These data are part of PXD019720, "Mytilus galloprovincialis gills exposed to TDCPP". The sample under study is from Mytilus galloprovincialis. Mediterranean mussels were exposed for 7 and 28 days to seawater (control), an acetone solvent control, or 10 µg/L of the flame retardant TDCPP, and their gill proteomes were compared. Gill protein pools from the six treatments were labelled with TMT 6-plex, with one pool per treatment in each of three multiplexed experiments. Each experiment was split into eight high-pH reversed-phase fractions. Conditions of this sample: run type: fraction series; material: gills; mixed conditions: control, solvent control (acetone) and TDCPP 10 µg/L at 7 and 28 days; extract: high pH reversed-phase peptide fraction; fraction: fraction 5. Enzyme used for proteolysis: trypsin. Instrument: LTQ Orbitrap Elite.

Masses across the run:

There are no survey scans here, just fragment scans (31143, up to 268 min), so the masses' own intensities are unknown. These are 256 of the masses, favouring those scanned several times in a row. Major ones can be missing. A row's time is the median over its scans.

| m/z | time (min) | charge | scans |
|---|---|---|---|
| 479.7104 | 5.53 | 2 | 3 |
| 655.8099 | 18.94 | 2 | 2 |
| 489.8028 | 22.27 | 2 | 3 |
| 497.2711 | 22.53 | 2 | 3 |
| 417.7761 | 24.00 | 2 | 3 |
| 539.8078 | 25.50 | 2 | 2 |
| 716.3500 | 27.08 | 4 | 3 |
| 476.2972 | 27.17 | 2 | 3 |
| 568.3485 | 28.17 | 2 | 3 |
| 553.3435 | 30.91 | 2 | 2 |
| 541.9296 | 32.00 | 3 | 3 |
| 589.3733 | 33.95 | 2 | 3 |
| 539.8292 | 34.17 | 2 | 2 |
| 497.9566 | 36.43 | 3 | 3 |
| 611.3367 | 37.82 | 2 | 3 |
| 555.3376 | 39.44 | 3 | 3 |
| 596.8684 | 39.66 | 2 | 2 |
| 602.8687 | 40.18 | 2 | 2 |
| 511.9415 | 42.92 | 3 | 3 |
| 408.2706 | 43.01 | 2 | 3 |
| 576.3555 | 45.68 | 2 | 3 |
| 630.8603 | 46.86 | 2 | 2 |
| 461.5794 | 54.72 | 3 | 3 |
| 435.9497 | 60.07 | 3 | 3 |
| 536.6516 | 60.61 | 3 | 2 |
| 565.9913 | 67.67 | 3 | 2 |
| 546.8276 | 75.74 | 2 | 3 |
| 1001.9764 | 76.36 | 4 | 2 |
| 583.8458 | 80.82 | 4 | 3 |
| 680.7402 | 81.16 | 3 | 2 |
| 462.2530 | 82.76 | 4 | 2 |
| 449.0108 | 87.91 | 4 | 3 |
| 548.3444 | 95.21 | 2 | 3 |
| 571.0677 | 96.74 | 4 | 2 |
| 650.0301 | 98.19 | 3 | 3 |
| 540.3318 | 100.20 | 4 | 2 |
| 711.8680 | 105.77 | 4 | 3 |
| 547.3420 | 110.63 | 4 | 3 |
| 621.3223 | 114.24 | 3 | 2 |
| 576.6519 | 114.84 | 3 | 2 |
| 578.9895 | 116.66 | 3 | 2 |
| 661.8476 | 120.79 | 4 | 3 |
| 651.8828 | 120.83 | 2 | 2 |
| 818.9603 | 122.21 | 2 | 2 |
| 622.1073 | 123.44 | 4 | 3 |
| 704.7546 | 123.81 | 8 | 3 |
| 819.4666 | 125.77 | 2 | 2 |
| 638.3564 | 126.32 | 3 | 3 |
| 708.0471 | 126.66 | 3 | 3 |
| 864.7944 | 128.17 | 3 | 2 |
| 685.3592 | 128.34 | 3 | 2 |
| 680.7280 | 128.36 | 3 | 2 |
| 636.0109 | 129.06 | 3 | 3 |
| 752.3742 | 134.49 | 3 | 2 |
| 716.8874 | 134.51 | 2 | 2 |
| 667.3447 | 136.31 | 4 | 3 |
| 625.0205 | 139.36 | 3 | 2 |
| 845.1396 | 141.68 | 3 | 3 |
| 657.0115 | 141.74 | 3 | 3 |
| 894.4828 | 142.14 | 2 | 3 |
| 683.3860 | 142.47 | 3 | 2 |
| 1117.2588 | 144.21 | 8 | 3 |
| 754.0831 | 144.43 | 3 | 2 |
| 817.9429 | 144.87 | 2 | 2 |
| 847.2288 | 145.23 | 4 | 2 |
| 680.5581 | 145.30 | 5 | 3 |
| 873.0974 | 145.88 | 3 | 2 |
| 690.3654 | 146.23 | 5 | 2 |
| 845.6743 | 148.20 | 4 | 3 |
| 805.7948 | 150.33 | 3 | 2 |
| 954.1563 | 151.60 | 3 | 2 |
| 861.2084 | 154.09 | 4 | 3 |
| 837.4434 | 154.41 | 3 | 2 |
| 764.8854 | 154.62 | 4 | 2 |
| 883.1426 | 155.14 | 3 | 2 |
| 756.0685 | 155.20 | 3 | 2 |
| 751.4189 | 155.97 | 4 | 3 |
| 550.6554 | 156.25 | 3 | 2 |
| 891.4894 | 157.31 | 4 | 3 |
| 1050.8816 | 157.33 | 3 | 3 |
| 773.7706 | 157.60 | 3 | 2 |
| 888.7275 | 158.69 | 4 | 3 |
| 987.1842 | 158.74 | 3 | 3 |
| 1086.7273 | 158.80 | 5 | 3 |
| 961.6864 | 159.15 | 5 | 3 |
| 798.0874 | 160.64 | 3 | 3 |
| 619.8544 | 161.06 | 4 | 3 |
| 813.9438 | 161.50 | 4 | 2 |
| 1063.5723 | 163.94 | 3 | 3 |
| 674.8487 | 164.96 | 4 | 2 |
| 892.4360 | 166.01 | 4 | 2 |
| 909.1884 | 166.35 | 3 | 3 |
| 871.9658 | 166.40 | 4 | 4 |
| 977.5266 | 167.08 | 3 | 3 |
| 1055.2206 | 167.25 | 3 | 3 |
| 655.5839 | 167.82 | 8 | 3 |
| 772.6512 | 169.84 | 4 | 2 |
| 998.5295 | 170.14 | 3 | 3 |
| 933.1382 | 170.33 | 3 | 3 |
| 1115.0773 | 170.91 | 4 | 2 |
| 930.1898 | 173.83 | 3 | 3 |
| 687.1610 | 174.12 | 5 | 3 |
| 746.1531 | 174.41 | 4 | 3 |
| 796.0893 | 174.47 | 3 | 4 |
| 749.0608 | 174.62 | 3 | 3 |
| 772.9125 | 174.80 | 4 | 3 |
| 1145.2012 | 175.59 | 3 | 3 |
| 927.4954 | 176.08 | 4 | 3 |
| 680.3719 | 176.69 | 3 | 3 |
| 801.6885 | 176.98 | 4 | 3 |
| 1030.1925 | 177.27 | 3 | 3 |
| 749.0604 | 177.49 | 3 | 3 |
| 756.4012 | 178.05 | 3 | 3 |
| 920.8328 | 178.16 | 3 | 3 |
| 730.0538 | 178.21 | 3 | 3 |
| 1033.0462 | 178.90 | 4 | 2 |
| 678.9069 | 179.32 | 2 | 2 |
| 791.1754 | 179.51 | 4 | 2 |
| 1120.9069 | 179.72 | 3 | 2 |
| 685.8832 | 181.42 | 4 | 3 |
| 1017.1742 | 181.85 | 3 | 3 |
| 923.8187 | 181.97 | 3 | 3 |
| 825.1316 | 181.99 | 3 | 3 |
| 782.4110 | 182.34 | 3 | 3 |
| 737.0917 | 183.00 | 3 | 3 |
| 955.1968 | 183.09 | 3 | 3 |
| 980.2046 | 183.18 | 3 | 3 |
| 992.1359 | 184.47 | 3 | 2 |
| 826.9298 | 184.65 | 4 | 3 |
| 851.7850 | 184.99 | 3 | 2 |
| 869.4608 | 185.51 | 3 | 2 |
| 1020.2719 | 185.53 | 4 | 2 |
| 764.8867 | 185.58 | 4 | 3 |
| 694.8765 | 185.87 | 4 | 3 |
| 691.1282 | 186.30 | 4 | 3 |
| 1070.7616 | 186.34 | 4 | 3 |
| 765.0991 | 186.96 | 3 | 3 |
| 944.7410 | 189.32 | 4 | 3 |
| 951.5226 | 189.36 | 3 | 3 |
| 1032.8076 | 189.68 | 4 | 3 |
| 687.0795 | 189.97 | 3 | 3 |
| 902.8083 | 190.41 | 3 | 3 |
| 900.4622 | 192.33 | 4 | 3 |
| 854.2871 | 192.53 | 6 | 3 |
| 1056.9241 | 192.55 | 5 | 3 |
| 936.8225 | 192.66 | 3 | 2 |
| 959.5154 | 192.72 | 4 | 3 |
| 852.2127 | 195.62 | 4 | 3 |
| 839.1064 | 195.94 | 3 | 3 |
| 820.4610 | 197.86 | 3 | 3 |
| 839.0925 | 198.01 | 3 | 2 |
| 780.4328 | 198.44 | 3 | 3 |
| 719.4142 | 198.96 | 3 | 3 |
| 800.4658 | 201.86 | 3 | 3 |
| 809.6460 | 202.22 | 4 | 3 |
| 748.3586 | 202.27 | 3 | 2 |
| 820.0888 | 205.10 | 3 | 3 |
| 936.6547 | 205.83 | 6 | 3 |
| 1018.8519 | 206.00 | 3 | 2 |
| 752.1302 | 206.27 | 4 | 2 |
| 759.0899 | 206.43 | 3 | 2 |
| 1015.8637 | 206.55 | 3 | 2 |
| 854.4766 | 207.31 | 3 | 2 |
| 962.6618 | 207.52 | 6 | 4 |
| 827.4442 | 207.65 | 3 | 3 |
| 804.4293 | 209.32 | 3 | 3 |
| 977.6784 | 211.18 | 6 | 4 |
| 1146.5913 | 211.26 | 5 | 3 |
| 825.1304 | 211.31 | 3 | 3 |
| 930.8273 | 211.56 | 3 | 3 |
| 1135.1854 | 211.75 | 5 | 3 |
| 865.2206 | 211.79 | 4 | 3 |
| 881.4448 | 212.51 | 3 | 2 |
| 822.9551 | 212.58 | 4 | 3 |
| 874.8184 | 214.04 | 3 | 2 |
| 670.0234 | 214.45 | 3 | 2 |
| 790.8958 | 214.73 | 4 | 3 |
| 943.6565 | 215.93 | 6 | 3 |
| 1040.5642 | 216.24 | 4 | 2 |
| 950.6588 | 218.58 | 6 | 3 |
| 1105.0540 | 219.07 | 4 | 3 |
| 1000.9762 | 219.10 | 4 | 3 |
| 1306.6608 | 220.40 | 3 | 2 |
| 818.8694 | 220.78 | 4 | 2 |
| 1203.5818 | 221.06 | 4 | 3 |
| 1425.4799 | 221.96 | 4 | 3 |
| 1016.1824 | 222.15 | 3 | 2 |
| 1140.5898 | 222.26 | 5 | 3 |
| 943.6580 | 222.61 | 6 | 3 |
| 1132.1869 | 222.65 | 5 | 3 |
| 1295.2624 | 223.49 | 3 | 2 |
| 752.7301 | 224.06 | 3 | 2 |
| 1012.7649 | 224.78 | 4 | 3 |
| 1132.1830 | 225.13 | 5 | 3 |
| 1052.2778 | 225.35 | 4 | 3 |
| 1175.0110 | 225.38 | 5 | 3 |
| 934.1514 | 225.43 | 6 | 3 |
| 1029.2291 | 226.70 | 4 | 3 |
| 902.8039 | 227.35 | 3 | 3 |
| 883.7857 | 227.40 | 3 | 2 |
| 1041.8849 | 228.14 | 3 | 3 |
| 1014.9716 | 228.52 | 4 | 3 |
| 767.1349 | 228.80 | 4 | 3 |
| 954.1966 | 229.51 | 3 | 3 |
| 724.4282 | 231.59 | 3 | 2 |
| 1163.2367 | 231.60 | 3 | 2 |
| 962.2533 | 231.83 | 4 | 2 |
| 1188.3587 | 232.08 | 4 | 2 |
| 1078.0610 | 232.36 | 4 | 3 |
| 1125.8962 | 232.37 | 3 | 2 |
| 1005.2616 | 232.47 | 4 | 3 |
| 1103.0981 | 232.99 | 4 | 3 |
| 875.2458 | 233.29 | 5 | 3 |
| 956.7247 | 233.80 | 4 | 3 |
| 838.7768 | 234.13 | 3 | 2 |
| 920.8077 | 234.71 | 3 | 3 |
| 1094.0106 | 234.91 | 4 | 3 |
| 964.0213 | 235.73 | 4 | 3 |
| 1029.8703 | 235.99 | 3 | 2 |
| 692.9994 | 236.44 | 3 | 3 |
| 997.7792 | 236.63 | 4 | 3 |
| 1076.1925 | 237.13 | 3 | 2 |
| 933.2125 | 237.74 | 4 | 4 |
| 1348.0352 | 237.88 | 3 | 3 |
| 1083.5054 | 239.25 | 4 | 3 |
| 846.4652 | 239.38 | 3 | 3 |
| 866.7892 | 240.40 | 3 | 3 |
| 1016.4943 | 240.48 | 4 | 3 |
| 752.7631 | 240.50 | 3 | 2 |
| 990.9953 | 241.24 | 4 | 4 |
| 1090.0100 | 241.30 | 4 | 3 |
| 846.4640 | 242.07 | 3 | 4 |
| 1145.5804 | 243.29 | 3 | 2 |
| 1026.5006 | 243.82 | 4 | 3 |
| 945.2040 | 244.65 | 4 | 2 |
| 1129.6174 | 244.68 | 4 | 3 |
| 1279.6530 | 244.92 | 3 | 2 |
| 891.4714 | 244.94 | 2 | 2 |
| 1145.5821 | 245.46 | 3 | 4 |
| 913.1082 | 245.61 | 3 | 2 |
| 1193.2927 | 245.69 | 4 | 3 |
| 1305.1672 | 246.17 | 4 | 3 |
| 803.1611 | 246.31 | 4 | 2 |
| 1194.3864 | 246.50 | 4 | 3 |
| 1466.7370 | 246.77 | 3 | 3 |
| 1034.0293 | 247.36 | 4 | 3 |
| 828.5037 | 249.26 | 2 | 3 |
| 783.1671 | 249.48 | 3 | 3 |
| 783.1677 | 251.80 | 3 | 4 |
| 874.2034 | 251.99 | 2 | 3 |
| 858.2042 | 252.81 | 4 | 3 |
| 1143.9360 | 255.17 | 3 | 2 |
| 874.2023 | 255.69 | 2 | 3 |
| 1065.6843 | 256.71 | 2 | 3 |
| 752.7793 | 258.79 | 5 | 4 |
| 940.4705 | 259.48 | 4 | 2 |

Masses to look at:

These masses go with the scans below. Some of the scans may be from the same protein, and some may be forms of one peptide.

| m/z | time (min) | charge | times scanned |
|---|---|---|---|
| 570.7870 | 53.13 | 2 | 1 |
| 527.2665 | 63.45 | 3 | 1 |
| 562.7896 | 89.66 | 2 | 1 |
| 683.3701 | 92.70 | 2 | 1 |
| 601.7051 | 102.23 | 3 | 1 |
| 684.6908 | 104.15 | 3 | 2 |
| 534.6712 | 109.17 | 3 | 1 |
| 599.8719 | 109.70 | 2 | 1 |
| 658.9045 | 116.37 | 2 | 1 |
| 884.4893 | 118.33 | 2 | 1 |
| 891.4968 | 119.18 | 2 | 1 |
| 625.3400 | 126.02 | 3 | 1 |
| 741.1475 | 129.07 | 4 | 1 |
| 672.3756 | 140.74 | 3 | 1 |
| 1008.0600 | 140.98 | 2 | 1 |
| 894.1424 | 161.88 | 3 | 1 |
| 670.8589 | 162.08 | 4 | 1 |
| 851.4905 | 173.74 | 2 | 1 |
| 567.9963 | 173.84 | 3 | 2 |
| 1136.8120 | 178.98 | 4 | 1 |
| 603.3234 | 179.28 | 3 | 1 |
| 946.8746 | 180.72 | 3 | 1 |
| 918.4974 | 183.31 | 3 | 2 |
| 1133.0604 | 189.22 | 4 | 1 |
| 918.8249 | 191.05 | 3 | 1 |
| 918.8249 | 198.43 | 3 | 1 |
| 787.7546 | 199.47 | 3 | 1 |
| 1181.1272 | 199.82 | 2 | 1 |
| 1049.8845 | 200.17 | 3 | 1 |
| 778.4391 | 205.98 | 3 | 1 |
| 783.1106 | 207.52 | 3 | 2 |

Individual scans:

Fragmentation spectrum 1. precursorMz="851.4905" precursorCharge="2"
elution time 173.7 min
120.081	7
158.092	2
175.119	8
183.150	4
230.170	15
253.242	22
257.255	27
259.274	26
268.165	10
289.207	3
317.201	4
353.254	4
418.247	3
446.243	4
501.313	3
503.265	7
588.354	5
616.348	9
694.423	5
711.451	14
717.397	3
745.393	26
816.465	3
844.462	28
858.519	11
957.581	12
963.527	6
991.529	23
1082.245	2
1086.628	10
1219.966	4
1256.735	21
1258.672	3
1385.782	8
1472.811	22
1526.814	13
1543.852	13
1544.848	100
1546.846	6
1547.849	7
Interpreted peaks: {"y1": 175.119, "y5": 501.313, "y7": 711.451, "y8": 858.519, "y9": 957.581, "y10": 1086.628, "y12": 1256.735, "y13": 1385.782, "b1": 317.201, "b2": 446.243, "b3": 503.265, "b4": 616.348, "b5": 745.393, "b6": 844.462, "b7": 991.529, "y1-NH3": 158.092, "y7-NH3": 694.423, "a1": 289.207, "a2": 418.247, "a4": 588.354, "a5": 717.397, "a6": 816.465, "a7": 963.527, "internal PIG": 268.165, "imm F": 120.081, "intact tag": 230.170}
Best hit: (+229.16)-SEGIEVFPIGIGVR 0.99
From: Collagen, type VI, alpha (MGAL_10B022863, A0A8B6H779)

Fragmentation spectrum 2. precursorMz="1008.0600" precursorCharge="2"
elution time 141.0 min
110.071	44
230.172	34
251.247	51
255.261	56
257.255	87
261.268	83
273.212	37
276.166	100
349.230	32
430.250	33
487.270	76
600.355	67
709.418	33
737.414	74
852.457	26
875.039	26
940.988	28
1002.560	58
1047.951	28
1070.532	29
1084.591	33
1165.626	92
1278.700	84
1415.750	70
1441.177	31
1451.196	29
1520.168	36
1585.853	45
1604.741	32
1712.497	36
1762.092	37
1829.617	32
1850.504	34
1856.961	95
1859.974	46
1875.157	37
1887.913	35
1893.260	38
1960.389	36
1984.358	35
Interpreted peaks: {"y2": 276.166, "y10": 1002.560, "y11": 1165.626, "y12": 1278.700, "y13": 1415.750, "y15": 1585.853, "b2": 430.250, "b3": 487.270, "b4": 600.355, "b5": 737.414, "b8": 1084.591, "a1": 273.212, "a5": 709.418, "imm H": 110.071, "intact tag": 230.172}
Best hit: (+229.16)-AEGIHIYAVGIGLTDTR 0.99
From: Collagen, type VI, alpha (MGAL_10B022863, A0A8B6H779)

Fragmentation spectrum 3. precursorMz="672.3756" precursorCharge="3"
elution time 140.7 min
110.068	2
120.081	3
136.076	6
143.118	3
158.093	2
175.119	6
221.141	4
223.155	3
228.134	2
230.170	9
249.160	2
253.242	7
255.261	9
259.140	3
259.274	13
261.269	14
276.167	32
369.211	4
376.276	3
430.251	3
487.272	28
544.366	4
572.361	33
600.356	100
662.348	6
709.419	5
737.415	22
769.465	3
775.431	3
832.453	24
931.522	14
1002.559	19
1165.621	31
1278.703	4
Same neutral mass as scan 2, in a different charge state and at about the same time. Shared peaks include that scan's b2, b3, b4, b5, y2, y10, y11 and y12.
Interpreted peaks: {"y1": 175.119, "y2": 276.167, "y6": 662.348, "y7": 775.431, "y8": 832.453, "y9": 931.522, "y10": 1002.559, "y11": 1165.621, "y12": 1278.703, "b2": 430.251, "b3": 487.272, "b4": 600.356, "b5": 737.415, "b5^2+": 369.211, "y1-NH3": 158.093, "y2-NH3": 259.140, "a4": 572.361, "a5": 709.419, "internal AVG": 228.134, "imm Y": 136.076, "intact tag": 230.170}
Best hit: (+229.16)-AEGIHIYAVGIGLTDTR 0.99
From: Collagen, type VI, alpha (MGAL_10B022863, A0A8B6H779)

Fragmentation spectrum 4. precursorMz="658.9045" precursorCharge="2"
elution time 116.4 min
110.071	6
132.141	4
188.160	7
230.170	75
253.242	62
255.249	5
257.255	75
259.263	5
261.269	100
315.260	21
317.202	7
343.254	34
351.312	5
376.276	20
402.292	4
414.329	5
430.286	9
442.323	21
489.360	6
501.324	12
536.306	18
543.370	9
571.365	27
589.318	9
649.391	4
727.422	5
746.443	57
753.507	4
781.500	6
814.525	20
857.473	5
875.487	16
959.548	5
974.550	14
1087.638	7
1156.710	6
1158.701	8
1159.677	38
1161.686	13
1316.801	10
Interpreted peaks: {"y1": 376.276, "y2": 536.306, "y3": 649.391, "y4": 746.443, "y5": 875.487, "y6": 974.550, "b1": 343.254, "b2": 442.323, "b3": 571.365, "b5": 781.500, "y5-H2O": 857.473, "a1": 315.260, "a2": 414.329, "a3": 543.370, "a5": 753.507, "parent": 1316.801, "intact tag": 230.170}
Best hit: (+229.16)-LVEPLC(+57.02)K(+229.16) 0.99
From: Collagen, type VI, alpha (MGAL_10B022863, A0A8B6H779)

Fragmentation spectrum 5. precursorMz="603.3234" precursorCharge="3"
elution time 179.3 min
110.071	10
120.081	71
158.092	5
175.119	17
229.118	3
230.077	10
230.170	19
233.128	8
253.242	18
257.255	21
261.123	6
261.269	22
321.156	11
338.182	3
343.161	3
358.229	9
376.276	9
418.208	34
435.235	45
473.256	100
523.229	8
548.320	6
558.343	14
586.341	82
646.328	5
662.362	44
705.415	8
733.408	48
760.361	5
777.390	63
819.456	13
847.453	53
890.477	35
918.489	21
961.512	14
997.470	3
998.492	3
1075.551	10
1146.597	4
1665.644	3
Interpreted peaks: {"y1": 175.119, "y2": 338.182, "y3": 435.235, "y4": 548.320, "y5": 662.362, "y6": 777.390, "y7": 890.477, "y8": 961.512, "y9": 1075.551, "b1": 358.229, "b2": 473.256, "b3": 586.341, "b4": 733.408, "b5": 847.453, "b6": 918.489, "b8": 1146.597, "y1-NH3": 158.092, "y2-NH3": 321.156, "y3-NH3": 418.208, "y6-NH3": 760.361, "a3": 558.343, "a4": 705.415, "a5": 819.456, "internal DI": 229.118, "internal DN": 230.077, "internal PY-CO": 233.128, "internal PY": 261.123, "internal IDN": 343.161, "imm F": 120.081, "intact tag": 230.170}
Best hit: (+229.16)-QDIFNAIDNIPYR 0.99
From: Collagen, type VI, alpha (MGAL_10B022863, A0A8B6H779)

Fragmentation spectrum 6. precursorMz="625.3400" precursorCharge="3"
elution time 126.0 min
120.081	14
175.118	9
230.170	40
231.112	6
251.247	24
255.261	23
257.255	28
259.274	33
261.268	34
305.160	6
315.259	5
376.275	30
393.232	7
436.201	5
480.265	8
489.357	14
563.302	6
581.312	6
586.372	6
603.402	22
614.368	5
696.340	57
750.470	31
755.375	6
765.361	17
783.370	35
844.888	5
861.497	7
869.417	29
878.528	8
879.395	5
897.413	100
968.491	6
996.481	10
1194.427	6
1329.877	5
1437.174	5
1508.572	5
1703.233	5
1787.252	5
Interpreted peaks: {"y1": 376.275, "y2": 489.357, "y3": 603.402, "y4": 750.470, "y5": 878.528, "b1": 393.232, "b2": 480.265, "b3": 581.312, "b4": 696.340, "b5": 783.370, "b6": 897.413, "b7": 996.481, "y3-NH3": 586.372, "y5-NH3": 861.497, "b3-H2O": 563.302, "b5-H2O": 765.361, "b6-H2O": 879.395, "a5": 755.375, "a6": 869.417, "a7": 968.491, "imm F": 120.081, "intact tag": 230.170}
Best hit: (+229.16)-YSTDSNVQFNLK(+229.16) 0.99
From: Collagen, type VI, alpha (MGAL_10B022863, A0A8B6H779)

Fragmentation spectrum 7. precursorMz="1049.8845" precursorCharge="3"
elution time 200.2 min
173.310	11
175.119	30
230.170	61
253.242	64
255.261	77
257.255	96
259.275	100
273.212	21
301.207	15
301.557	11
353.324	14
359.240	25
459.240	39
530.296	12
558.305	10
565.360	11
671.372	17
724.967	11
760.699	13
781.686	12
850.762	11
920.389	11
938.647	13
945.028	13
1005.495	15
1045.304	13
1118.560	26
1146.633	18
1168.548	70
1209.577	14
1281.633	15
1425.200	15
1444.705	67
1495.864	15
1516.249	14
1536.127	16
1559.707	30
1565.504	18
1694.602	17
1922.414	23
Interpreted peaks: {"y1": 175.119, "y3": 359.240, "y10": 1005.495, "y11": 1168.548, "y12": 1281.633, "y13": 1444.705, "y14": 1559.707, "b2": 459.240, "b3": 558.305, "b8": 1118.560, "intact tag": 230.170}
Best hit: (+229.16)-NDVFNAIDK(+229.16)IDYIYGSTNTADAIR 0.90
From: Collagen, type VI, alpha (MGAL_10B022863, A0A8B6H779)

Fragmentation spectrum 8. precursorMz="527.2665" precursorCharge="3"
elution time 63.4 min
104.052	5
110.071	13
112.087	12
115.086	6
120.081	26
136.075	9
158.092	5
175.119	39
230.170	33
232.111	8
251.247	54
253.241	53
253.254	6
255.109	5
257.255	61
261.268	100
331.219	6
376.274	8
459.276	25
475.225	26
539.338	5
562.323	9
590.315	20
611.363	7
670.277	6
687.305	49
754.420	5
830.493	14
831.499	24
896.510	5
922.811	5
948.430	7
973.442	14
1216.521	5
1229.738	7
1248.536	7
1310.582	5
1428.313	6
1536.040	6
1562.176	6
Interpreted peaks: {"y1": 175.119, "y4": 475.225, "y6": 687.305, "b1": 331.219, "b2": 459.276, "b3": 590.315, "y1-NH3": 158.092, "y6-NH3": 670.277, "y8-NH3": 973.442, "a3": 562.323, "imm M": 104.052, "imm R-NH3": 112.087, "imm F": 120.081, "intact tag": 230.170}
Best hit: (+229.16)-TQMFRPDQGDR 0.99
From: Collagen, type VI, alpha (MGAL_10B022863, A0A8B6H779)

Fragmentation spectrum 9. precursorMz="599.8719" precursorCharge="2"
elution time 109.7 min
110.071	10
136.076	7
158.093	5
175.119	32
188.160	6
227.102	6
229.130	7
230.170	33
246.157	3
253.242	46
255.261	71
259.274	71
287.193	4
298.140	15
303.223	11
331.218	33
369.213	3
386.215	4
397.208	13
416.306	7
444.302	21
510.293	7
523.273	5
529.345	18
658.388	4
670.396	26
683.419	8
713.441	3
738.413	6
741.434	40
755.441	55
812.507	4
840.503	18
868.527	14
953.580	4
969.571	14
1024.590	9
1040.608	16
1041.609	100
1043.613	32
Interpreted peaks: {"y1": 175.119, "y2": 246.157, "y5": 529.345, "y6": 658.388, "y7": 755.441, "y8": 868.527, "b1": 331.218, "b2": 444.302, "b4": 670.396, "b5": 741.434, "b6": 840.503, "b7": 953.580, "y1-NH3": 158.093, "y2-NH3": 229.130, "y7-NH3": 738.413, "a1": 303.223, "a2": 416.306, "a5": 713.441, "a6": 812.507, "internal PEA": 298.140, "internal PEAV": 397.208, "internal PEAVL": 510.293, "intact tag": 230.170}
Best hit: (+229.16)-TIPEAVLAR 0.99
From: Collagen, type VI, alpha (MGAL_10B022863, A0A8B6H779)

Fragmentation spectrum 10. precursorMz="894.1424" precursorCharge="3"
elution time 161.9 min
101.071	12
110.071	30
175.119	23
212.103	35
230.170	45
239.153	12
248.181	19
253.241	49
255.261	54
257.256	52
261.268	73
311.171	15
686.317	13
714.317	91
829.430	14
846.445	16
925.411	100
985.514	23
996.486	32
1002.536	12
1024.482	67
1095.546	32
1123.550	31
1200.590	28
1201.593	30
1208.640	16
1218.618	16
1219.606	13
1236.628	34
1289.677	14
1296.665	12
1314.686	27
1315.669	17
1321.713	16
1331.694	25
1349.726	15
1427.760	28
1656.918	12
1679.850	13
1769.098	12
Interpreted peaks: {"y1": 175.119, "y7": 846.445, "y9": 1002.536, "y11": 1218.618, "y12": 1331.694, "y15": 1656.918, "b7": 714.317, "b9": 925.411, "b10": 1024.482, "b11": 1123.550, "b12": 1236.628, "b13": 1349.726, "y7-NH3": 829.430, "y9-NH3": 985.514, "y11-H2O": 1200.590, "y11-NH3": 1201.593, "y12-NH3": 1314.686, "y13-NH3": 1427.760, "b12-NH3": 1219.606, "a7": 686.317, "a10": 996.486, "a11": 1095.546, "a12": 1208.640, "a13": 1321.713, "internal PN": 212.103, "internal VPN": 311.171}
Best hit: NGDRDGVPNVVIILTDGVSNINSRR 0.45; else NGDRDGVPNVVLILTDGVSNINSRR 0.45
From: Collagen, type VI, alpha (MGAL_10B022863, A0A8B6H779)

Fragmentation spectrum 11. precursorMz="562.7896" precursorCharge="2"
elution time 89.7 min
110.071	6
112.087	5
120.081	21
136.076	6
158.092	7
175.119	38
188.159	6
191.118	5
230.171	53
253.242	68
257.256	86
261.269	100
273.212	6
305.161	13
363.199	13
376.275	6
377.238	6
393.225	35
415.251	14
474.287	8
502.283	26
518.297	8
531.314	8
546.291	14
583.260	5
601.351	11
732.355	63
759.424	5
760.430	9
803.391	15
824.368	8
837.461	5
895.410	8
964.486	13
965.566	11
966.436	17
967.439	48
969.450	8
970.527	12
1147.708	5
Interpreted peaks: {"y1": 175.119, "y3": 393.225, "y7": 824.368, "b2": 415.251, "b3": 546.291, "b5": 732.355, "b6": 803.391, "y1-NH3": 158.092, "y2-NH3": 305.161, "a1": 273.212, "a3": 518.297, "imm R-NH3": 112.087, "imm F": 120.081, "intact tag": 230.171}
Best hit: (+229.16)-ANMADAFR 0.99
From: Collagen, type VI, alpha (MGAL_10B022863, A0A8B6H779)

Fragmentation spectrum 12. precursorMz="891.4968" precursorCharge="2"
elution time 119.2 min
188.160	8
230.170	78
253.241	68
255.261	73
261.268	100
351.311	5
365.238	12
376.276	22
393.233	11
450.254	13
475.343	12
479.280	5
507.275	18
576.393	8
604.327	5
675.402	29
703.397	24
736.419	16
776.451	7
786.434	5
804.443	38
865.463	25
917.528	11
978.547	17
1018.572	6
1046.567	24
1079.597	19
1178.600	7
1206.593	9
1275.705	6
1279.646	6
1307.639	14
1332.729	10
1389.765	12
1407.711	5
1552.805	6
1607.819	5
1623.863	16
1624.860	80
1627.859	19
Interpreted peaks: {"y1": 376.276, "y2": 475.343, "y3": 576.393, "y4": 736.419, "y5": 865.463, "y6": 978.547, "y7": 1079.597, "y9": 1275.705, "y10": 1332.729, "y11": 1389.765, "b1": 393.233, "b2": 450.254, "b3": 507.275, "b4": 604.327, "b5": 703.397, "b6": 804.443, "b7": 917.528, "b8": 1046.567, "b9": 1206.593, "b10": 1307.639, "b6-H2O": 786.434, "a1": 365.238, "a3": 479.280, "a5": 675.402, "a6": 776.451, "a8": 1018.572, "a9": 1178.600, "a10": 1279.646, "intact tag": 230.170}
Best hit: (+229.16)-YGGPVTIEC(+57.02)TVK(+229.16) 0.99
From: Collagen, type VI, alpha (MGAL_10B022863, A0A8B6H779)

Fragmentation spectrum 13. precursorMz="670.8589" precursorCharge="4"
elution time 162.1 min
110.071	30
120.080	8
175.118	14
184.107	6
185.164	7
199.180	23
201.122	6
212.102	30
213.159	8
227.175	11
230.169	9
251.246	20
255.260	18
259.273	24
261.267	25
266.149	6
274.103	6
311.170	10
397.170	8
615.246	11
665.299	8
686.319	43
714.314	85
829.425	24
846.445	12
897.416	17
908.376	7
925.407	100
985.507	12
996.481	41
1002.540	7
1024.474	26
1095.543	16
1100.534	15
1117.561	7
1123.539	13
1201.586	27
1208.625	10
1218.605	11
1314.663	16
Interpreted peaks: {"y1": 175.118, "y7": 846.445, "y9": 1002.540, "y10": 1117.561, "y11": 1218.605, "b6": 615.246, "b7": 714.314, "b9": 925.407, "b10": 1024.474, "b11": 1123.539, "y7-NH3": 829.425, "y9-NH3": 985.507, "y10-NH3": 1100.534, "y11-NH3": 1201.586, "y12-NH3": 1314.663, "b9-NH3": 908.376, "a7": 686.319, "a9": 897.416, "a10": 996.481, "a11": 1095.543, "internal PN-CO": 184.107, "internal VI-CO": 185.164, "internal II-CO": 199.180, "internal PN": 212.102, "internal VI": 213.159, "internal II": 227.175, "internal TDG": 274.103, "internal VPN": 311.170}
Best hit: NGDRDGVPNVVIILTDGVSNINSRR 0.45; else NGDRDGVPNVVLILTDGVSNINSRR 0.45
From: Collagen, type VI, alpha (MGAL_10B022863, A0A8B6H779)

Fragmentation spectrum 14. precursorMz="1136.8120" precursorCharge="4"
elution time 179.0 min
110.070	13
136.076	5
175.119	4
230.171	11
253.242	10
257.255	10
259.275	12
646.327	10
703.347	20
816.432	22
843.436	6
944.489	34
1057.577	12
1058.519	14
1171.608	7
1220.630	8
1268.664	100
Interpreted peaks: {"y1": 175.119, "y6": 843.436, "y8": 1058.519, "y9": 1171.608, "y10": 1268.664, "b4": 646.327, "b5": 703.347, "b6": 816.432, "b7": 944.489, "b8": 1057.577, "b9": 1220.630, "imm H": 110.070, "imm Y": 136.076, "intact tag": 230.171}
Best hit: (+229.16)-AETDGIQLYVM(+15.99)GLNINDREELDETSSHPLNTYQYLTR 0.90
From: Collagen, type VI, alpha (MGAL_10B022863, A0A8B6H779)

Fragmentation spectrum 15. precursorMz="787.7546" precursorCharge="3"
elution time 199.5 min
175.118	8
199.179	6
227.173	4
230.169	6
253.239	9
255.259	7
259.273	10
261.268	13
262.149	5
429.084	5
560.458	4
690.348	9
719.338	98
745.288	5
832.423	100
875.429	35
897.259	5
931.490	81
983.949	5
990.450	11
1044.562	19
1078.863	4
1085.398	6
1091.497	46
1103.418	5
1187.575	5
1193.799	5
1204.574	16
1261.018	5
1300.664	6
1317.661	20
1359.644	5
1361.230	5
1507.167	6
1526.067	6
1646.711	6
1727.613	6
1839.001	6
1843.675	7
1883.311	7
Interpreted peaks: {"y1": 175.118, "y2": 262.149, "y6": 690.348, "y8": 875.429, "y9": 990.450, "y10": 1091.497, "y11": 1204.574, "y12": 1317.661, "b5": 719.338, "b6": 832.423, "b7": 931.490, "b8": 1044.562, "y11-NH3": 1187.575, "y12-NH3": 1300.664, "internal IL-CO": 199.179, "internal IL": 227.173, "intact tag": 230.169}
Best hit: (+229.16)-SSAEDIVILLTDGQSNLNSR 0.99
From: Collagen, type VI, alpha (MGAL_10B022863, A0A8B6H779)

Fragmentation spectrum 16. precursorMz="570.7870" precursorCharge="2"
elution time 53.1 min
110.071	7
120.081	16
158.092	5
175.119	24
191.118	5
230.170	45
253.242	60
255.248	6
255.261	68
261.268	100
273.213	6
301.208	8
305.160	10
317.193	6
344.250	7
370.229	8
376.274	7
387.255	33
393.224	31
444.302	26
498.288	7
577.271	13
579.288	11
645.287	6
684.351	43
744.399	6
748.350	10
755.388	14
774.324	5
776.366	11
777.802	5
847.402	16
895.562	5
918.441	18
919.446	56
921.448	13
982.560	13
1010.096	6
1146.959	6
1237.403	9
Compared with scan 11, this peptide measures about 15.99 Da heavier. Shared peaks include scan 11's y1 and y3. Shifted by that mass: scan 11's b5 to 748.350.
Interpreted peaks: {"y1": 175.119, "y3": 393.224, "y5": 579.288, "b1": 301.208, "b5": 748.350, "y1-NH3": 158.092, "y2-NH3": 305.160, "y7-CH4SO": 776.366, "b3-CH4SO": 498.288, "b5-CH4SO": 684.351, "b6-CH4SO": 755.388, "a1": 273.213, "a2": 387.255, "imm F": 120.081, "intact tag": 230.170}
Best hit: (+229.16)-ANM(+15.99)ADAFR 0.98
From: Collagen, type VI, alpha (MGAL_10B022863, A0A8B6H779)

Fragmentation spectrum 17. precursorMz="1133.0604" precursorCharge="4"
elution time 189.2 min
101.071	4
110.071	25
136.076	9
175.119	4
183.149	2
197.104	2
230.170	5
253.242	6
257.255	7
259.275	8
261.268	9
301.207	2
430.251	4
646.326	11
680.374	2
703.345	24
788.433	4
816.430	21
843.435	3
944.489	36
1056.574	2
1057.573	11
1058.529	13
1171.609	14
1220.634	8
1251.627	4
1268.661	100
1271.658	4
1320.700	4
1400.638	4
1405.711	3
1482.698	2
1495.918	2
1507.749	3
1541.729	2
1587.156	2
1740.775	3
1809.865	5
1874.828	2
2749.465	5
Interpreted peaks: {"y1": 175.119, "y5": 680.374, "y6": 843.435, "y8": 1058.529, "y9": 1171.609, "y10": 1268.661, "y11": 1405.711, "y15": 1809.865, "b1": 301.207, "b2": 430.251, "b4": 646.326, "b5": 703.345, "b6": 816.430, "b7": 944.489, "b8": 1057.573, "b9": 1220.634, "y10-NH3": 1251.627, "a6": 788.433, "imm Q": 101.071, "imm H": 110.071, "imm Y": 136.076, "intact tag": 230.170}
Best hit: (+229.16)-AETDGIQLYVMGLNINDREELDETSSHPLNTYQYLTR at M+1 0.85
From: Collagen, type VI, alpha (MGAL_10B022863, A0A8B6H779)

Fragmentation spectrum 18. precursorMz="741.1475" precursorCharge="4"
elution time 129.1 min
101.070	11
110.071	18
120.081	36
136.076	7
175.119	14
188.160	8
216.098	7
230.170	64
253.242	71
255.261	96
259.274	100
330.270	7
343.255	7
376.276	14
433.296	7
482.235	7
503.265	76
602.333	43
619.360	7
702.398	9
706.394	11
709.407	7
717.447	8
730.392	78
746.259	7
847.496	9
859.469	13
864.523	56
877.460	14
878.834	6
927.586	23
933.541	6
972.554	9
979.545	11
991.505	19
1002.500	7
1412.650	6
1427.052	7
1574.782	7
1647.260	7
Interpreted peaks: {"y1": 175.119, "y6": 864.523, "y7": 979.545, "b3": 503.265, "b4": 602.333, "b5": 730.392, "b6": 877.460, "b7": 991.505, "y6-NH3": 847.496, "a5": 702.398, "imm Q": 101.070, "imm F": 120.081, "imm Y": 136.076, "intact tag": 230.170}
Best hit: (+229.16)-TGDVQFNLQDYDK(+229.16)N(+0.98)GAGFK(+229.16)R 0.90
From: Collagen, type VI, alpha (MGAL_10B022863, A0A8B6H779)

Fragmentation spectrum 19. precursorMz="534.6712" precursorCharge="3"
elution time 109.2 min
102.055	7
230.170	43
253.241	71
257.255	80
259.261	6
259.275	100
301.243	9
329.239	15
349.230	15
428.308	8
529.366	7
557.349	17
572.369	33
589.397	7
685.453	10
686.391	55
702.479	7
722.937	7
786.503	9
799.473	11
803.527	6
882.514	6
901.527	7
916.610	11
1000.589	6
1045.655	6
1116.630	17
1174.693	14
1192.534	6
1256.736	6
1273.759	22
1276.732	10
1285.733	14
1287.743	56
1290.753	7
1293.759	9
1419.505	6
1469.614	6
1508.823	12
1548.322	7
Interpreted peaks: {"y3": 589.397, "y4": 702.479, "y5": 803.527, "y6": 916.610, "y7": 1045.655, "y8": 1174.693, "y9": 1273.759, "b1": 329.239, "b2": 428.308, "b3": 557.349, "b4": 686.391, "b5": 799.473, "y3-NH3": 572.369, "y4-NH3": 685.453, "y5-NH3": 786.503, "y9-NH3": 1256.736, "b6-H2O": 882.514, "a1": 301.243, "imm E": 102.055, "intact tag": 230.170}
Best hit: (+229.16)-VVEELTIGK(+229.16)R 0.99
From: Collagen, type VI, alpha (MGAL_10B022863, A0A8B6H779)

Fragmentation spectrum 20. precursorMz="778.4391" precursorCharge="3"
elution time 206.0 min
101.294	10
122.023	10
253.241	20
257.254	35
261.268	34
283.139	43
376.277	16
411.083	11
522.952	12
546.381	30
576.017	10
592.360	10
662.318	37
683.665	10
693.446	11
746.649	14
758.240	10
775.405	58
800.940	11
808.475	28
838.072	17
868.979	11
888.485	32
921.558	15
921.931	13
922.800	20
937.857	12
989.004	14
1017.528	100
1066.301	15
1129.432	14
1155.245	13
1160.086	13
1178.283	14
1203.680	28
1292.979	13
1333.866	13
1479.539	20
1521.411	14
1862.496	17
Interpreted peaks: {"y1": 376.277, "y3": 546.381, "y4": 693.446, "y5": 808.475, "y6": 921.558, "y9": 1203.680, "b4": 662.318, "b5": 775.405, "b6": 888.485, "b7": 1017.528, "internal PGQ": 283.139}
Best hit: (+229.16)-SESELLELPGQIDFGLK(+229.16) 0.99
From: Collagen, type VI, alpha (MGAL_10B022863, A0A8B6H779)

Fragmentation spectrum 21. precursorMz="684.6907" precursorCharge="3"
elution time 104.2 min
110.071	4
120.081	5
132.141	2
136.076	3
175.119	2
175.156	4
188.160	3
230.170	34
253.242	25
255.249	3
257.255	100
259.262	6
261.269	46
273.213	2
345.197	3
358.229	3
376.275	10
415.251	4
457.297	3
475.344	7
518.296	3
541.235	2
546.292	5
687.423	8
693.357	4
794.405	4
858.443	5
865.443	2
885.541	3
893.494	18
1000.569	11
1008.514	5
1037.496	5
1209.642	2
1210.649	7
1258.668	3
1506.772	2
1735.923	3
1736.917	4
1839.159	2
Interpreted peaks: {"y1": 376.275, "y2": 475.344, "y4": 687.423, "y10": 1258.668, "y12": 1506.772, "b2": 415.251, "b3": 546.292, "b4": 693.357, "b5": 794.405, "b6": 865.443, "b8": 1037.496, "a1": 273.213, "a3": 518.296, "imm F": 120.081, "intact tag": 230.170}
Best hit: (+229.16)-ANMFTAGN(+0.98)GDRPDVK(+229.16) 0.95
From: Collagen, type VI, alpha (MGAL_10B022863, A0A8B6H779)

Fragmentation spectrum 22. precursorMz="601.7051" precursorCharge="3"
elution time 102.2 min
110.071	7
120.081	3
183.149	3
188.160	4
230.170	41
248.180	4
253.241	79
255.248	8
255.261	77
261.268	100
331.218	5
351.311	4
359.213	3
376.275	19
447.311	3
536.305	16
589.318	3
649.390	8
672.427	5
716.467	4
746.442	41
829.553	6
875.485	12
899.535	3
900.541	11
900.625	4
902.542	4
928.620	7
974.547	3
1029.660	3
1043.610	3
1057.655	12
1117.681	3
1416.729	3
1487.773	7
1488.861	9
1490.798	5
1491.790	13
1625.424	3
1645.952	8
Against scan 4, this peptide measures about 486.30 Da heavier. The peaks in common include scan 4's y1, y2, y3, y4, y5 and y6. Moved by the same mass: scan 4's b1 to 829.553 (b3 here), b2 to 928.620 (b4 here), b3 to 1057.655 (b5 here).
Interpreted peaks: {"y1": 376.275, "y2": 536.305, "y3": 649.390, "y4": 746.442, "y5": 875.485, "y6": 974.547, "b1": 359.213, "b2": 716.467, "b3": 829.553, "b4": 928.620, "b5": 1057.655, "a1": 331.218, "a4": 900.625, "intact tag": 230.170}
Best hit: (+229.16)-EK(+229.16)LVEPLC(+57.02)K(+229.16) 0.99
From: Collagen, type VI, alpha (MGAL_10B022863, A0A8B6H779)

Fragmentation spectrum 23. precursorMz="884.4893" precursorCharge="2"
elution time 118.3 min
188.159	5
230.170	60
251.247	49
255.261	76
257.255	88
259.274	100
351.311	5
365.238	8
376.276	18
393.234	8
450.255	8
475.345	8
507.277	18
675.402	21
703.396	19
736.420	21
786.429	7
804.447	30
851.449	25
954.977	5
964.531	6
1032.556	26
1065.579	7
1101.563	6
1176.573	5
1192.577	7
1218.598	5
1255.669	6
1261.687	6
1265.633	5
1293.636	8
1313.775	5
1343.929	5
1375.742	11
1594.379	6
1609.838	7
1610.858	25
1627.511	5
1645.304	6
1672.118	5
Interpreted peaks: {"y1": 376.276, "y2": 475.345, "y4": 736.420, "y5": 851.449, "y6": 964.531, "y7": 1065.579, "y9": 1261.687, "y11": 1375.742, "b1": 393.234, "b2": 450.255, "b3": 507.277, "b5": 703.396, "b6": 804.447, "b8": 1032.556, "b9": 1192.577, "b10": 1293.636, "b6-H2O": 786.429, "a1": 365.238, "a5": 675.402, "a10": 1265.633, "intact tag": 230.170}
Best hit: (+229.16)-YGGPVTIDC(+57.02)TVK(+229.16) 0.99
From: Collagen, type VI, alpha (MGAL_10B022863, A0A8B6H779)

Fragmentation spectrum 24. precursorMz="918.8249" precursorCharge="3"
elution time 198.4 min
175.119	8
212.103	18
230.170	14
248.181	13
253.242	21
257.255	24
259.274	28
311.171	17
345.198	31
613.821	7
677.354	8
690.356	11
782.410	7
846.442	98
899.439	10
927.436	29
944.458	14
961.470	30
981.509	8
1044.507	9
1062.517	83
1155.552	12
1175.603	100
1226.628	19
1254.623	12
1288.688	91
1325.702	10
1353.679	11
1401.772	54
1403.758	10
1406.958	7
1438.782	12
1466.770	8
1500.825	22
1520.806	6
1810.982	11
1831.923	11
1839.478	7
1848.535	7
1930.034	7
Interpreted peaks: {"y1": 175.119, "y6": 690.356, "y8": 846.442, "y9": 961.470, "y10": 1062.517, "y11": 1175.603, "y12": 1288.688, "y13": 1401.772, "y14": 1500.825, "y17": 1810.982, "b1": 345.198, "b7": 944.458, "b9": 1155.552, "b10": 1254.623, "b11": 1353.679, "b11^2+": 677.354, "b12": 1466.770, "y10-H2O": 1044.507, "b7-NH3": 927.436, "a10": 1226.628, "a11": 1325.702, "a12": 1438.782, "internal PN": 212.103, "internal VPN": 311.171, "intact tag": 230.170}
Best hit: (+229.16)-N(+0.98)GDRDGVPNVVIILTDGVSNINSR 0.50; else (+229.16)-N(+0.98)GDRDGVPNVVLILTDGVSNINSR 0.50
From: Collagen, type VI, alpha (MGAL_10B022863, A0A8B6H779)

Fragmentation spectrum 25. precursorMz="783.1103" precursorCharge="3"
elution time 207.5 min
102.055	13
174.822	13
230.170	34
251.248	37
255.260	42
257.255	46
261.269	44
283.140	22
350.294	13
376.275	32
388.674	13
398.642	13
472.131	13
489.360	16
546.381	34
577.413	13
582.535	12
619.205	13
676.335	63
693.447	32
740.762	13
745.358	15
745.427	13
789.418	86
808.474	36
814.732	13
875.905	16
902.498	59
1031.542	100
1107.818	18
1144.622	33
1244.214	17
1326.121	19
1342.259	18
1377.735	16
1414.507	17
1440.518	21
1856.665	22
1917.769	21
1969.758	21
Interpreted peaks: {"y1": 376.275, "y2": 489.360, "y3": 546.381, "y4": 693.447, "y5": 808.474, "b4": 676.335, "b5": 789.418, "b6": 902.498, "b7": 1031.542, "b8": 1144.622, "internal PGQ": 283.140, "imm E": 102.055, "intact tag": 230.170}
Best hit: (+229.16)-SESE(+14.02)LLELPGQIDFGLK(+229.16) 0.45; else (+229.16)-SE(+14.02)SELLELPGQIDFGLK(+229.16) 0.40
From: Collagen, type VI, alpha (MGAL_10B022863, A0A8B6H779)

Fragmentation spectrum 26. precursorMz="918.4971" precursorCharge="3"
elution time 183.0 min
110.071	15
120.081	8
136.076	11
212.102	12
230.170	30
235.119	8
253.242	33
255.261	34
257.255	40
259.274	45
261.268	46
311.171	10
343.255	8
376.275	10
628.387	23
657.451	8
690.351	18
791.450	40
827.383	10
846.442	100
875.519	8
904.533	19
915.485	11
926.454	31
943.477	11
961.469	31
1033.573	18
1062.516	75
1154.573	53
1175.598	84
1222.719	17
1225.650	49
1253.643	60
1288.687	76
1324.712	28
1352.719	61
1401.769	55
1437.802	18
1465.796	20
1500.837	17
Interpreted peaks: {"y6": 690.351, "y8": 846.442, "y9": 961.469, "y10": 1062.516, "y11": 1175.598, "y12": 1288.687, "y13": 1401.769, "y14": 1500.837, "b7": 943.477, "b9": 1154.573, "b10": 1253.643, "b11": 1352.719, "b12": 1465.796, "y15-H2O^2+": 791.450, "b6-NH3": 827.383, "b7-NH3": 926.454, "a7": 915.485, "a10": 1225.650, "a11": 1324.712, "a12": 1437.802, "internal PN": 212.102, "internal VPN": 311.171, "intact tag": 230.170}
Best hit: (+229.16)-NGDRDGVPNVVIILTDGVSNINSR 0.45; else (+229.16)-NGDRDGVPNVVLILTDGVSNINSR 0.45
From: Collagen, type VI, alpha (MGAL_10B022863, A0A8B6H779)

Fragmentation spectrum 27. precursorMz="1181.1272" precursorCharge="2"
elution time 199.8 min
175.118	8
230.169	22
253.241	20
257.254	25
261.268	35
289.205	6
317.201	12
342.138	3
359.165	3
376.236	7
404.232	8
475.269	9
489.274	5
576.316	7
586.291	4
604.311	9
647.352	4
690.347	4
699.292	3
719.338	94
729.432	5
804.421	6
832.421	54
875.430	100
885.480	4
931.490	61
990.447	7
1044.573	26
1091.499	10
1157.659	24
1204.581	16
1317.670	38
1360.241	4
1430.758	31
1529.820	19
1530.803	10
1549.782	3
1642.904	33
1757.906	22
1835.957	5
The same neutral mass as scan 15, at another charge and at about the same time. Recurring here: that scan's b8, y1, y6, y8, y9, y10, y11 and y12.
Interpreted peaks: {"y1": 175.118, "y4": 489.274, "y6": 690.347, "y8": 875.430, "y9": 990.447, "y10": 1091.499, "y11": 1204.581, "y12": 1317.670, "y13": 1430.758, "y14": 1529.820, "y15": 1642.904, "b1": 317.201, "b2": 404.232, "b3": 475.269, "b4": 604.311, "b5": 719.338, "b6": 832.421, "b7": 931.490, "b8": 1044.573, "b9": 1157.659, "y3-NH3": 359.165, "y5-NH3": 586.291, "a1": 289.205, "a2": 376.236, "a4": 576.316, "a6": 804.421, "intact tag": 230.169}
Best hit: (+229.16)-SSAEDIVILLTDGQSNLNSR 0.99
From: Collagen, type VI, alpha (MGAL_10B022863, A0A8B6H779)

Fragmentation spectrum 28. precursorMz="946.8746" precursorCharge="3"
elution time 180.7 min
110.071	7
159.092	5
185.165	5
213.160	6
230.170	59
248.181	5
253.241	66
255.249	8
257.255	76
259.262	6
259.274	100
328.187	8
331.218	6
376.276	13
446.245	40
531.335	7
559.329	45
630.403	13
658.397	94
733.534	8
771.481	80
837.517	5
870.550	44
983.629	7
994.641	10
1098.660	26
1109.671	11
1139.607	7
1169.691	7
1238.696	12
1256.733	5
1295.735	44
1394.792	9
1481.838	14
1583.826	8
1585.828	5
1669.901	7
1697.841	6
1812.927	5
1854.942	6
Interpreted peaks: {"y1": 376.276, "y2": 733.534, "y4": 994.641, "y5": 1109.671, "y7": 1295.735, "y8": 1394.792, "y9": 1481.838, "y11": 1669.901, "b1": 331.218, "b2": 446.245, "b3": 559.329, "b4": 658.397, "b5": 771.481, "b6": 870.550, "b7": 983.629, "b8": 1098.660, "b9": 1169.691, "b10": 1256.733, "a3": 531.335, "a4": 630.403, "internal LV-CO": 185.165, "internal LV": 213.160, "internal DLV": 328.187, "intact tag": 230.170}
Best hit: (+229.16)-TDLVIVLDASTSVGEDNFK(+229.16)K(+229.16) 0.99
From: Collagen, type VI, alpha (MGAL_10B022863, A0A8B6H779)

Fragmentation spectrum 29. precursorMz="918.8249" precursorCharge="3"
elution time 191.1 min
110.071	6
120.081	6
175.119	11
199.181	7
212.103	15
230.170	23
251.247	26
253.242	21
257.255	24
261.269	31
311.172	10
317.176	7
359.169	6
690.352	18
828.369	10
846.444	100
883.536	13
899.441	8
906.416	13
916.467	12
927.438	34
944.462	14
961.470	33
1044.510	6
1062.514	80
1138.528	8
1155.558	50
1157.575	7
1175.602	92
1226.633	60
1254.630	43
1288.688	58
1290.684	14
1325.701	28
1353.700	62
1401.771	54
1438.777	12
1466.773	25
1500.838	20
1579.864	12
Interpreted peaks: {"y1": 175.119, "y6": 690.352, "y8": 846.444, "y9": 961.470, "y10": 1062.514, "y11": 1175.602, "y12": 1288.688, "y13": 1401.771, "y14": 1500.838, "b7": 944.462, "b9": 1155.558, "b10": 1254.630, "b11": 1353.700, "b12": 1466.773, "b13": 1579.864, "b23^2+": 1290.684, "y3-NH3": 359.169, "y10-H2O": 1044.510, "b6-NH3": 828.369, "b7-NH3": 927.438, "b9-NH3": 1138.528, "a7": 916.467, "a10": 1226.633, "a11": 1325.701, "a12": 1438.777, "internal PN": 212.103, "internal VPN": 311.172, "intact tag": 230.170}
Best hit: (+229.16)-N(+0.98)GDRDGVPNVVIILTDGVSNINSR 0.40; else (+229.16)-N(+0.98)GDRDGVPNVVLILTDGVSNINSR 0.40
From: Collagen, type VI, alpha (MGAL_10B022863, A0A8B6H779)

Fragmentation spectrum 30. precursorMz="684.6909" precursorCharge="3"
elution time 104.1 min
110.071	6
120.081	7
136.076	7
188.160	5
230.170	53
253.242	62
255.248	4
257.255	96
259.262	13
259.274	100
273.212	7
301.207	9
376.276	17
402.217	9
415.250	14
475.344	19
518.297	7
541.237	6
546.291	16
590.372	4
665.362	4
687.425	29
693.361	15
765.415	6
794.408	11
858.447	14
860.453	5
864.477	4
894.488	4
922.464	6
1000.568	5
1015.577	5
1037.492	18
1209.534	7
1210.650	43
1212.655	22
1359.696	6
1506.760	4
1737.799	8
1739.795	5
Same precursor as scan 21 and at about the same time. Recurring here: scan 21's b2, b3, b4, b5, b8, y1, y2 and y4.
Interpreted peaks: {"y1": 376.276, "y2": 475.344, "y3": 590.372, "y4": 687.425, "y7": 1015.577, "y11": 1359.696, "b1": 301.207, "b2": 415.250, "b3": 546.291, "b4": 693.361, "b5": 794.408, "b7": 922.464, "b8": 1037.492, "b10": 1209.534, "a1": 273.212, "a3": 518.297, "a4": 665.362, "imm F": 120.081, "intact tag": 230.170}
Best hit: (+229.16)-ANMFTAGN(+0.98)GDRPDVK(+229.16) 0.99
From: Collagen, type VI, alpha (MGAL_10B022863, A0A8B6H779)

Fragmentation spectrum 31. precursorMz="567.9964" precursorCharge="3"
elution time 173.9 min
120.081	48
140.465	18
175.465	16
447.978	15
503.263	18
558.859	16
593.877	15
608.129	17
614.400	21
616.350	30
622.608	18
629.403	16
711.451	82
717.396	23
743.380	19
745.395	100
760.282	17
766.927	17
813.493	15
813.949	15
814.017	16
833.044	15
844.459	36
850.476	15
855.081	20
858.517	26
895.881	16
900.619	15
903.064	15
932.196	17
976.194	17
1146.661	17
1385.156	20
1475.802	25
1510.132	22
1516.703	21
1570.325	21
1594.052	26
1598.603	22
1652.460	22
The same neutral mass as scan 1, at another charge and at about the same time. The peaks in common include that scan's b3, b4, b5, b6, y7 and y8.
Interpreted peaks: {"y6": 614.400, "y7": 711.451, "y8": 858.517, "b3": 503.263, "b4": 616.350, "b5": 745.395, "b6": 844.459, "a5": 717.396, "imm F": 120.081}
Best hit: (+229.16)-SEGIEVFPIGIGVR 0.90
From: Collagen, type VI, alpha (MGAL_10B022863, A0A8B6H779)

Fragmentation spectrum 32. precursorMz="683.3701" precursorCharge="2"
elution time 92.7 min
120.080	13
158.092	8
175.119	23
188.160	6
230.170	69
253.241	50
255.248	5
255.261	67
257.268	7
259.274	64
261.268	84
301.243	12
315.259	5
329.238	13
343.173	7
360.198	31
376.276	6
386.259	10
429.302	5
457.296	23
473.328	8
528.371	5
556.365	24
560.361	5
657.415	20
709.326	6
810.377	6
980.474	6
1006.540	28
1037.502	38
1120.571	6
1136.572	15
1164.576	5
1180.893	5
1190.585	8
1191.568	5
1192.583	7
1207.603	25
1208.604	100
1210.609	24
Interpreted peaks: {"y1": 175.119, "y3": 360.198, "y6": 709.326, "y7": 810.377, "y9": 980.474, "y10": 1037.502, "b1": 329.238, "b2": 386.259, "b3": 457.296, "b4": 556.365, "b5": 657.415, "b8": 1006.540, "y1-NH3": 158.092, "y3-NH3": 343.173, "a1": 301.243, "a3": 429.302, "a4": 528.371, "imm F": 120.080, "intact tag": 230.170}
Best hit: (+229.16)-VGAVTFSDNAR 0.99
From: Collagen, type VI, alpha (MGAL_10B022863, A0A8B6H779)

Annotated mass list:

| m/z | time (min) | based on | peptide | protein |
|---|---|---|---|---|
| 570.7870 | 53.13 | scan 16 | (+229.16)-ANM(+15.99)ADAFR | Collagen, type VI, alpha (A0A8B6H779) |
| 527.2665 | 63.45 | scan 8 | (+229.16)-TQMFRPDQGDR | Collagen, type VI, alpha (A0A8B6H779) |
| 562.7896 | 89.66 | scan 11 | (+229.16)-ANMADAFR | Collagen, type VI, alpha (A0A8B6H779) |
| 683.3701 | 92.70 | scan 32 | (+229.16)-VGAVTFSDNAR | Collagen, type VI, alpha (A0A8B6H779) |
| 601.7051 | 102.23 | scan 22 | (+229.16)-EK(+229.16)LVEPLC(+57.02)K(+229.16) | Collagen, type VI, alpha (A0A8B6H779) |
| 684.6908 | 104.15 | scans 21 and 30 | (+229.16)-ANMFTAGN(+0.98)GDRPDVK(+229.16) | Collagen, type VI, alpha (A0A8B6H779) |
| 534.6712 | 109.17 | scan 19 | (+229.16)-VVEELTIGK(+229.16)R | Collagen, type VI, alpha (A0A8B6H779) |
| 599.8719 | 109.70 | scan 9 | (+229.16)-TIPEAVLAR | Collagen, type VI, alpha (A0A8B6H779) |
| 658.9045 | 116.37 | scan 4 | (+229.16)-LVEPLC(+57.02)K(+229.16) | Collagen, type VI, alpha (A0A8B6H779) |
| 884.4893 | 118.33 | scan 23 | (+229.16)-YGGPVTIDC(+57.02)TVK(+229.16) | Collagen, type VI, alpha (A0A8B6H779) |
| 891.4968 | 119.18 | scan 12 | (+229.16)-YGGPVTIEC(+57.02)TVK(+229.16) | Collagen, type VI, alpha (A0A8B6H779) |
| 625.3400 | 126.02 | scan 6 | (+229.16)-YSTDSNVQFNLK(+229.16) | Collagen, type VI, alpha (A0A8B6H779) |
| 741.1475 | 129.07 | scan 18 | (+229.16)-TGDVQFNLQDYDK(+229.16)N(+0.98)GAGFK(+229.16)R | Collagen, type VI, alpha (A0A8B6H779) |
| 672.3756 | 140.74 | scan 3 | (+229.16)-AEGIHIYAVGIGLTDTR | Collagen, type VI, alpha (A0A8B6H779) |
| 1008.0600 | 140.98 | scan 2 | (+229.16)-AEGIHIYAVGIGLTDTR | Collagen, type VI, alpha (A0A8B6H779) |
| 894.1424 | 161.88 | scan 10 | NGDRDGVPNVVIILTDGVSNINSRR (I or L uncertain) | Collagen, type VI, alpha (A0A8B6H779) |
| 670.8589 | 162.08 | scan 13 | NGDRDGVPNVVIILTDGVSNINSRR (I or L uncertain) | Collagen, type VI, alpha (A0A8B6H779) |
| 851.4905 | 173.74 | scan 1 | (+229.16)-SEGIEVFPIGIGVR | Collagen, type VI, alpha (A0A8B6H779) |
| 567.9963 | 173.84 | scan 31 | (+229.16)-SEGIEVFPIGIGVR | Collagen, type VI, alpha (A0A8B6H779) |
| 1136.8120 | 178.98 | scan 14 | (+229.16)-AETDGIQLYVM(+15.99)GLNINDREELDETSSHPLNTYQYLTR | Collagen, type VI, alpha (A0A8B6H779) |
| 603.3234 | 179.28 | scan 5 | (+229.16)-QDIFNAIDNIPYR | Collagen, type VI, alpha (A0A8B6H779) |
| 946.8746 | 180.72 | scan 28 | (+229.16)-TDLVIVLDASTSVGEDNFK(+229.16)K(+229.16) | Collagen, type VI, alpha (A0A8B6H779) |
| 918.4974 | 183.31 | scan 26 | (+229.16)-NGDRDGVPNVVIILTDGVSNINSR (I or L uncertain) | Collagen, type VI, alpha (A0A8B6H779) |
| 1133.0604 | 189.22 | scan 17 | (+229.16)-AETDGIQLYVMGLNINDREELDETSSHPLNTYQYLTR at M+1 | Collagen, type VI, alpha (A0A8B6H779) |
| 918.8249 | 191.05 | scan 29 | (+229.16)-N(+0.98)GDRDGVPNVVIILTDGVSNINSR (I or L uncertain) | Collagen, type VI, alpha (A0A8B6H779) |
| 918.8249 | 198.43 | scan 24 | (+229.16)-N(+0.98)GDRDGVPNVVIILTDGVSNINSR (I or L uncertain) | Collagen, type VI, alpha (A0A8B6H779) |
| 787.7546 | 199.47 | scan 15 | (+229.16)-SSAEDIVILLTDGQSNLNSR | Collagen, type VI, alpha (A0A8B6H779) |
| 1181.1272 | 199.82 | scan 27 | (+229.16)-SSAEDIVILLTDGQSNLNSR | Collagen, type VI, alpha (A0A8B6H779) |
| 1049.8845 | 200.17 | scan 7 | (+229.16)-NDVFNAIDK(+229.16)IDYIYGSTNTADAIR | Collagen, type VI, alpha (A0A8B6H779) |
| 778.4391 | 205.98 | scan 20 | (+229.16)-SESELLELPGQIDFGLK(+229.16) | Collagen, type VI, alpha (A0A8B6H779) |
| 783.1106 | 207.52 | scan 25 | (+229.16)-SESE(+14.02)LLELPGQIDFGLK(+229.16) (site uncertain) | Collagen, type VI, alpha (A0A8B6H779) |

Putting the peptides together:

- Scans 1, 2, 3, 4, 5, 6, 7, 8, 9, 10, 11, 12, 13, 14, 15, 16, 17, 18, 19, 20, 21, 22, 23, 24, 25, 26, 27, 28, 29, 30, 31 and 32: 22 peptides of Collagen, type VI, alpha (MGAL_10B022863, A0A8B6H779). These scans cover residues 1772-1785, 2136-2148, 2170-2203, 2736-2747, 2780-2790, 2819-2855, 2901-2912, 3503-3514, 3931-3947, 4206-4225, 4470-4493, 4497-4511, 4965-4984, 5303-5319, 5401-5411, 5536-5544, 5666-5673, 6063-6072 and 6359-6378 of its 6443 residues.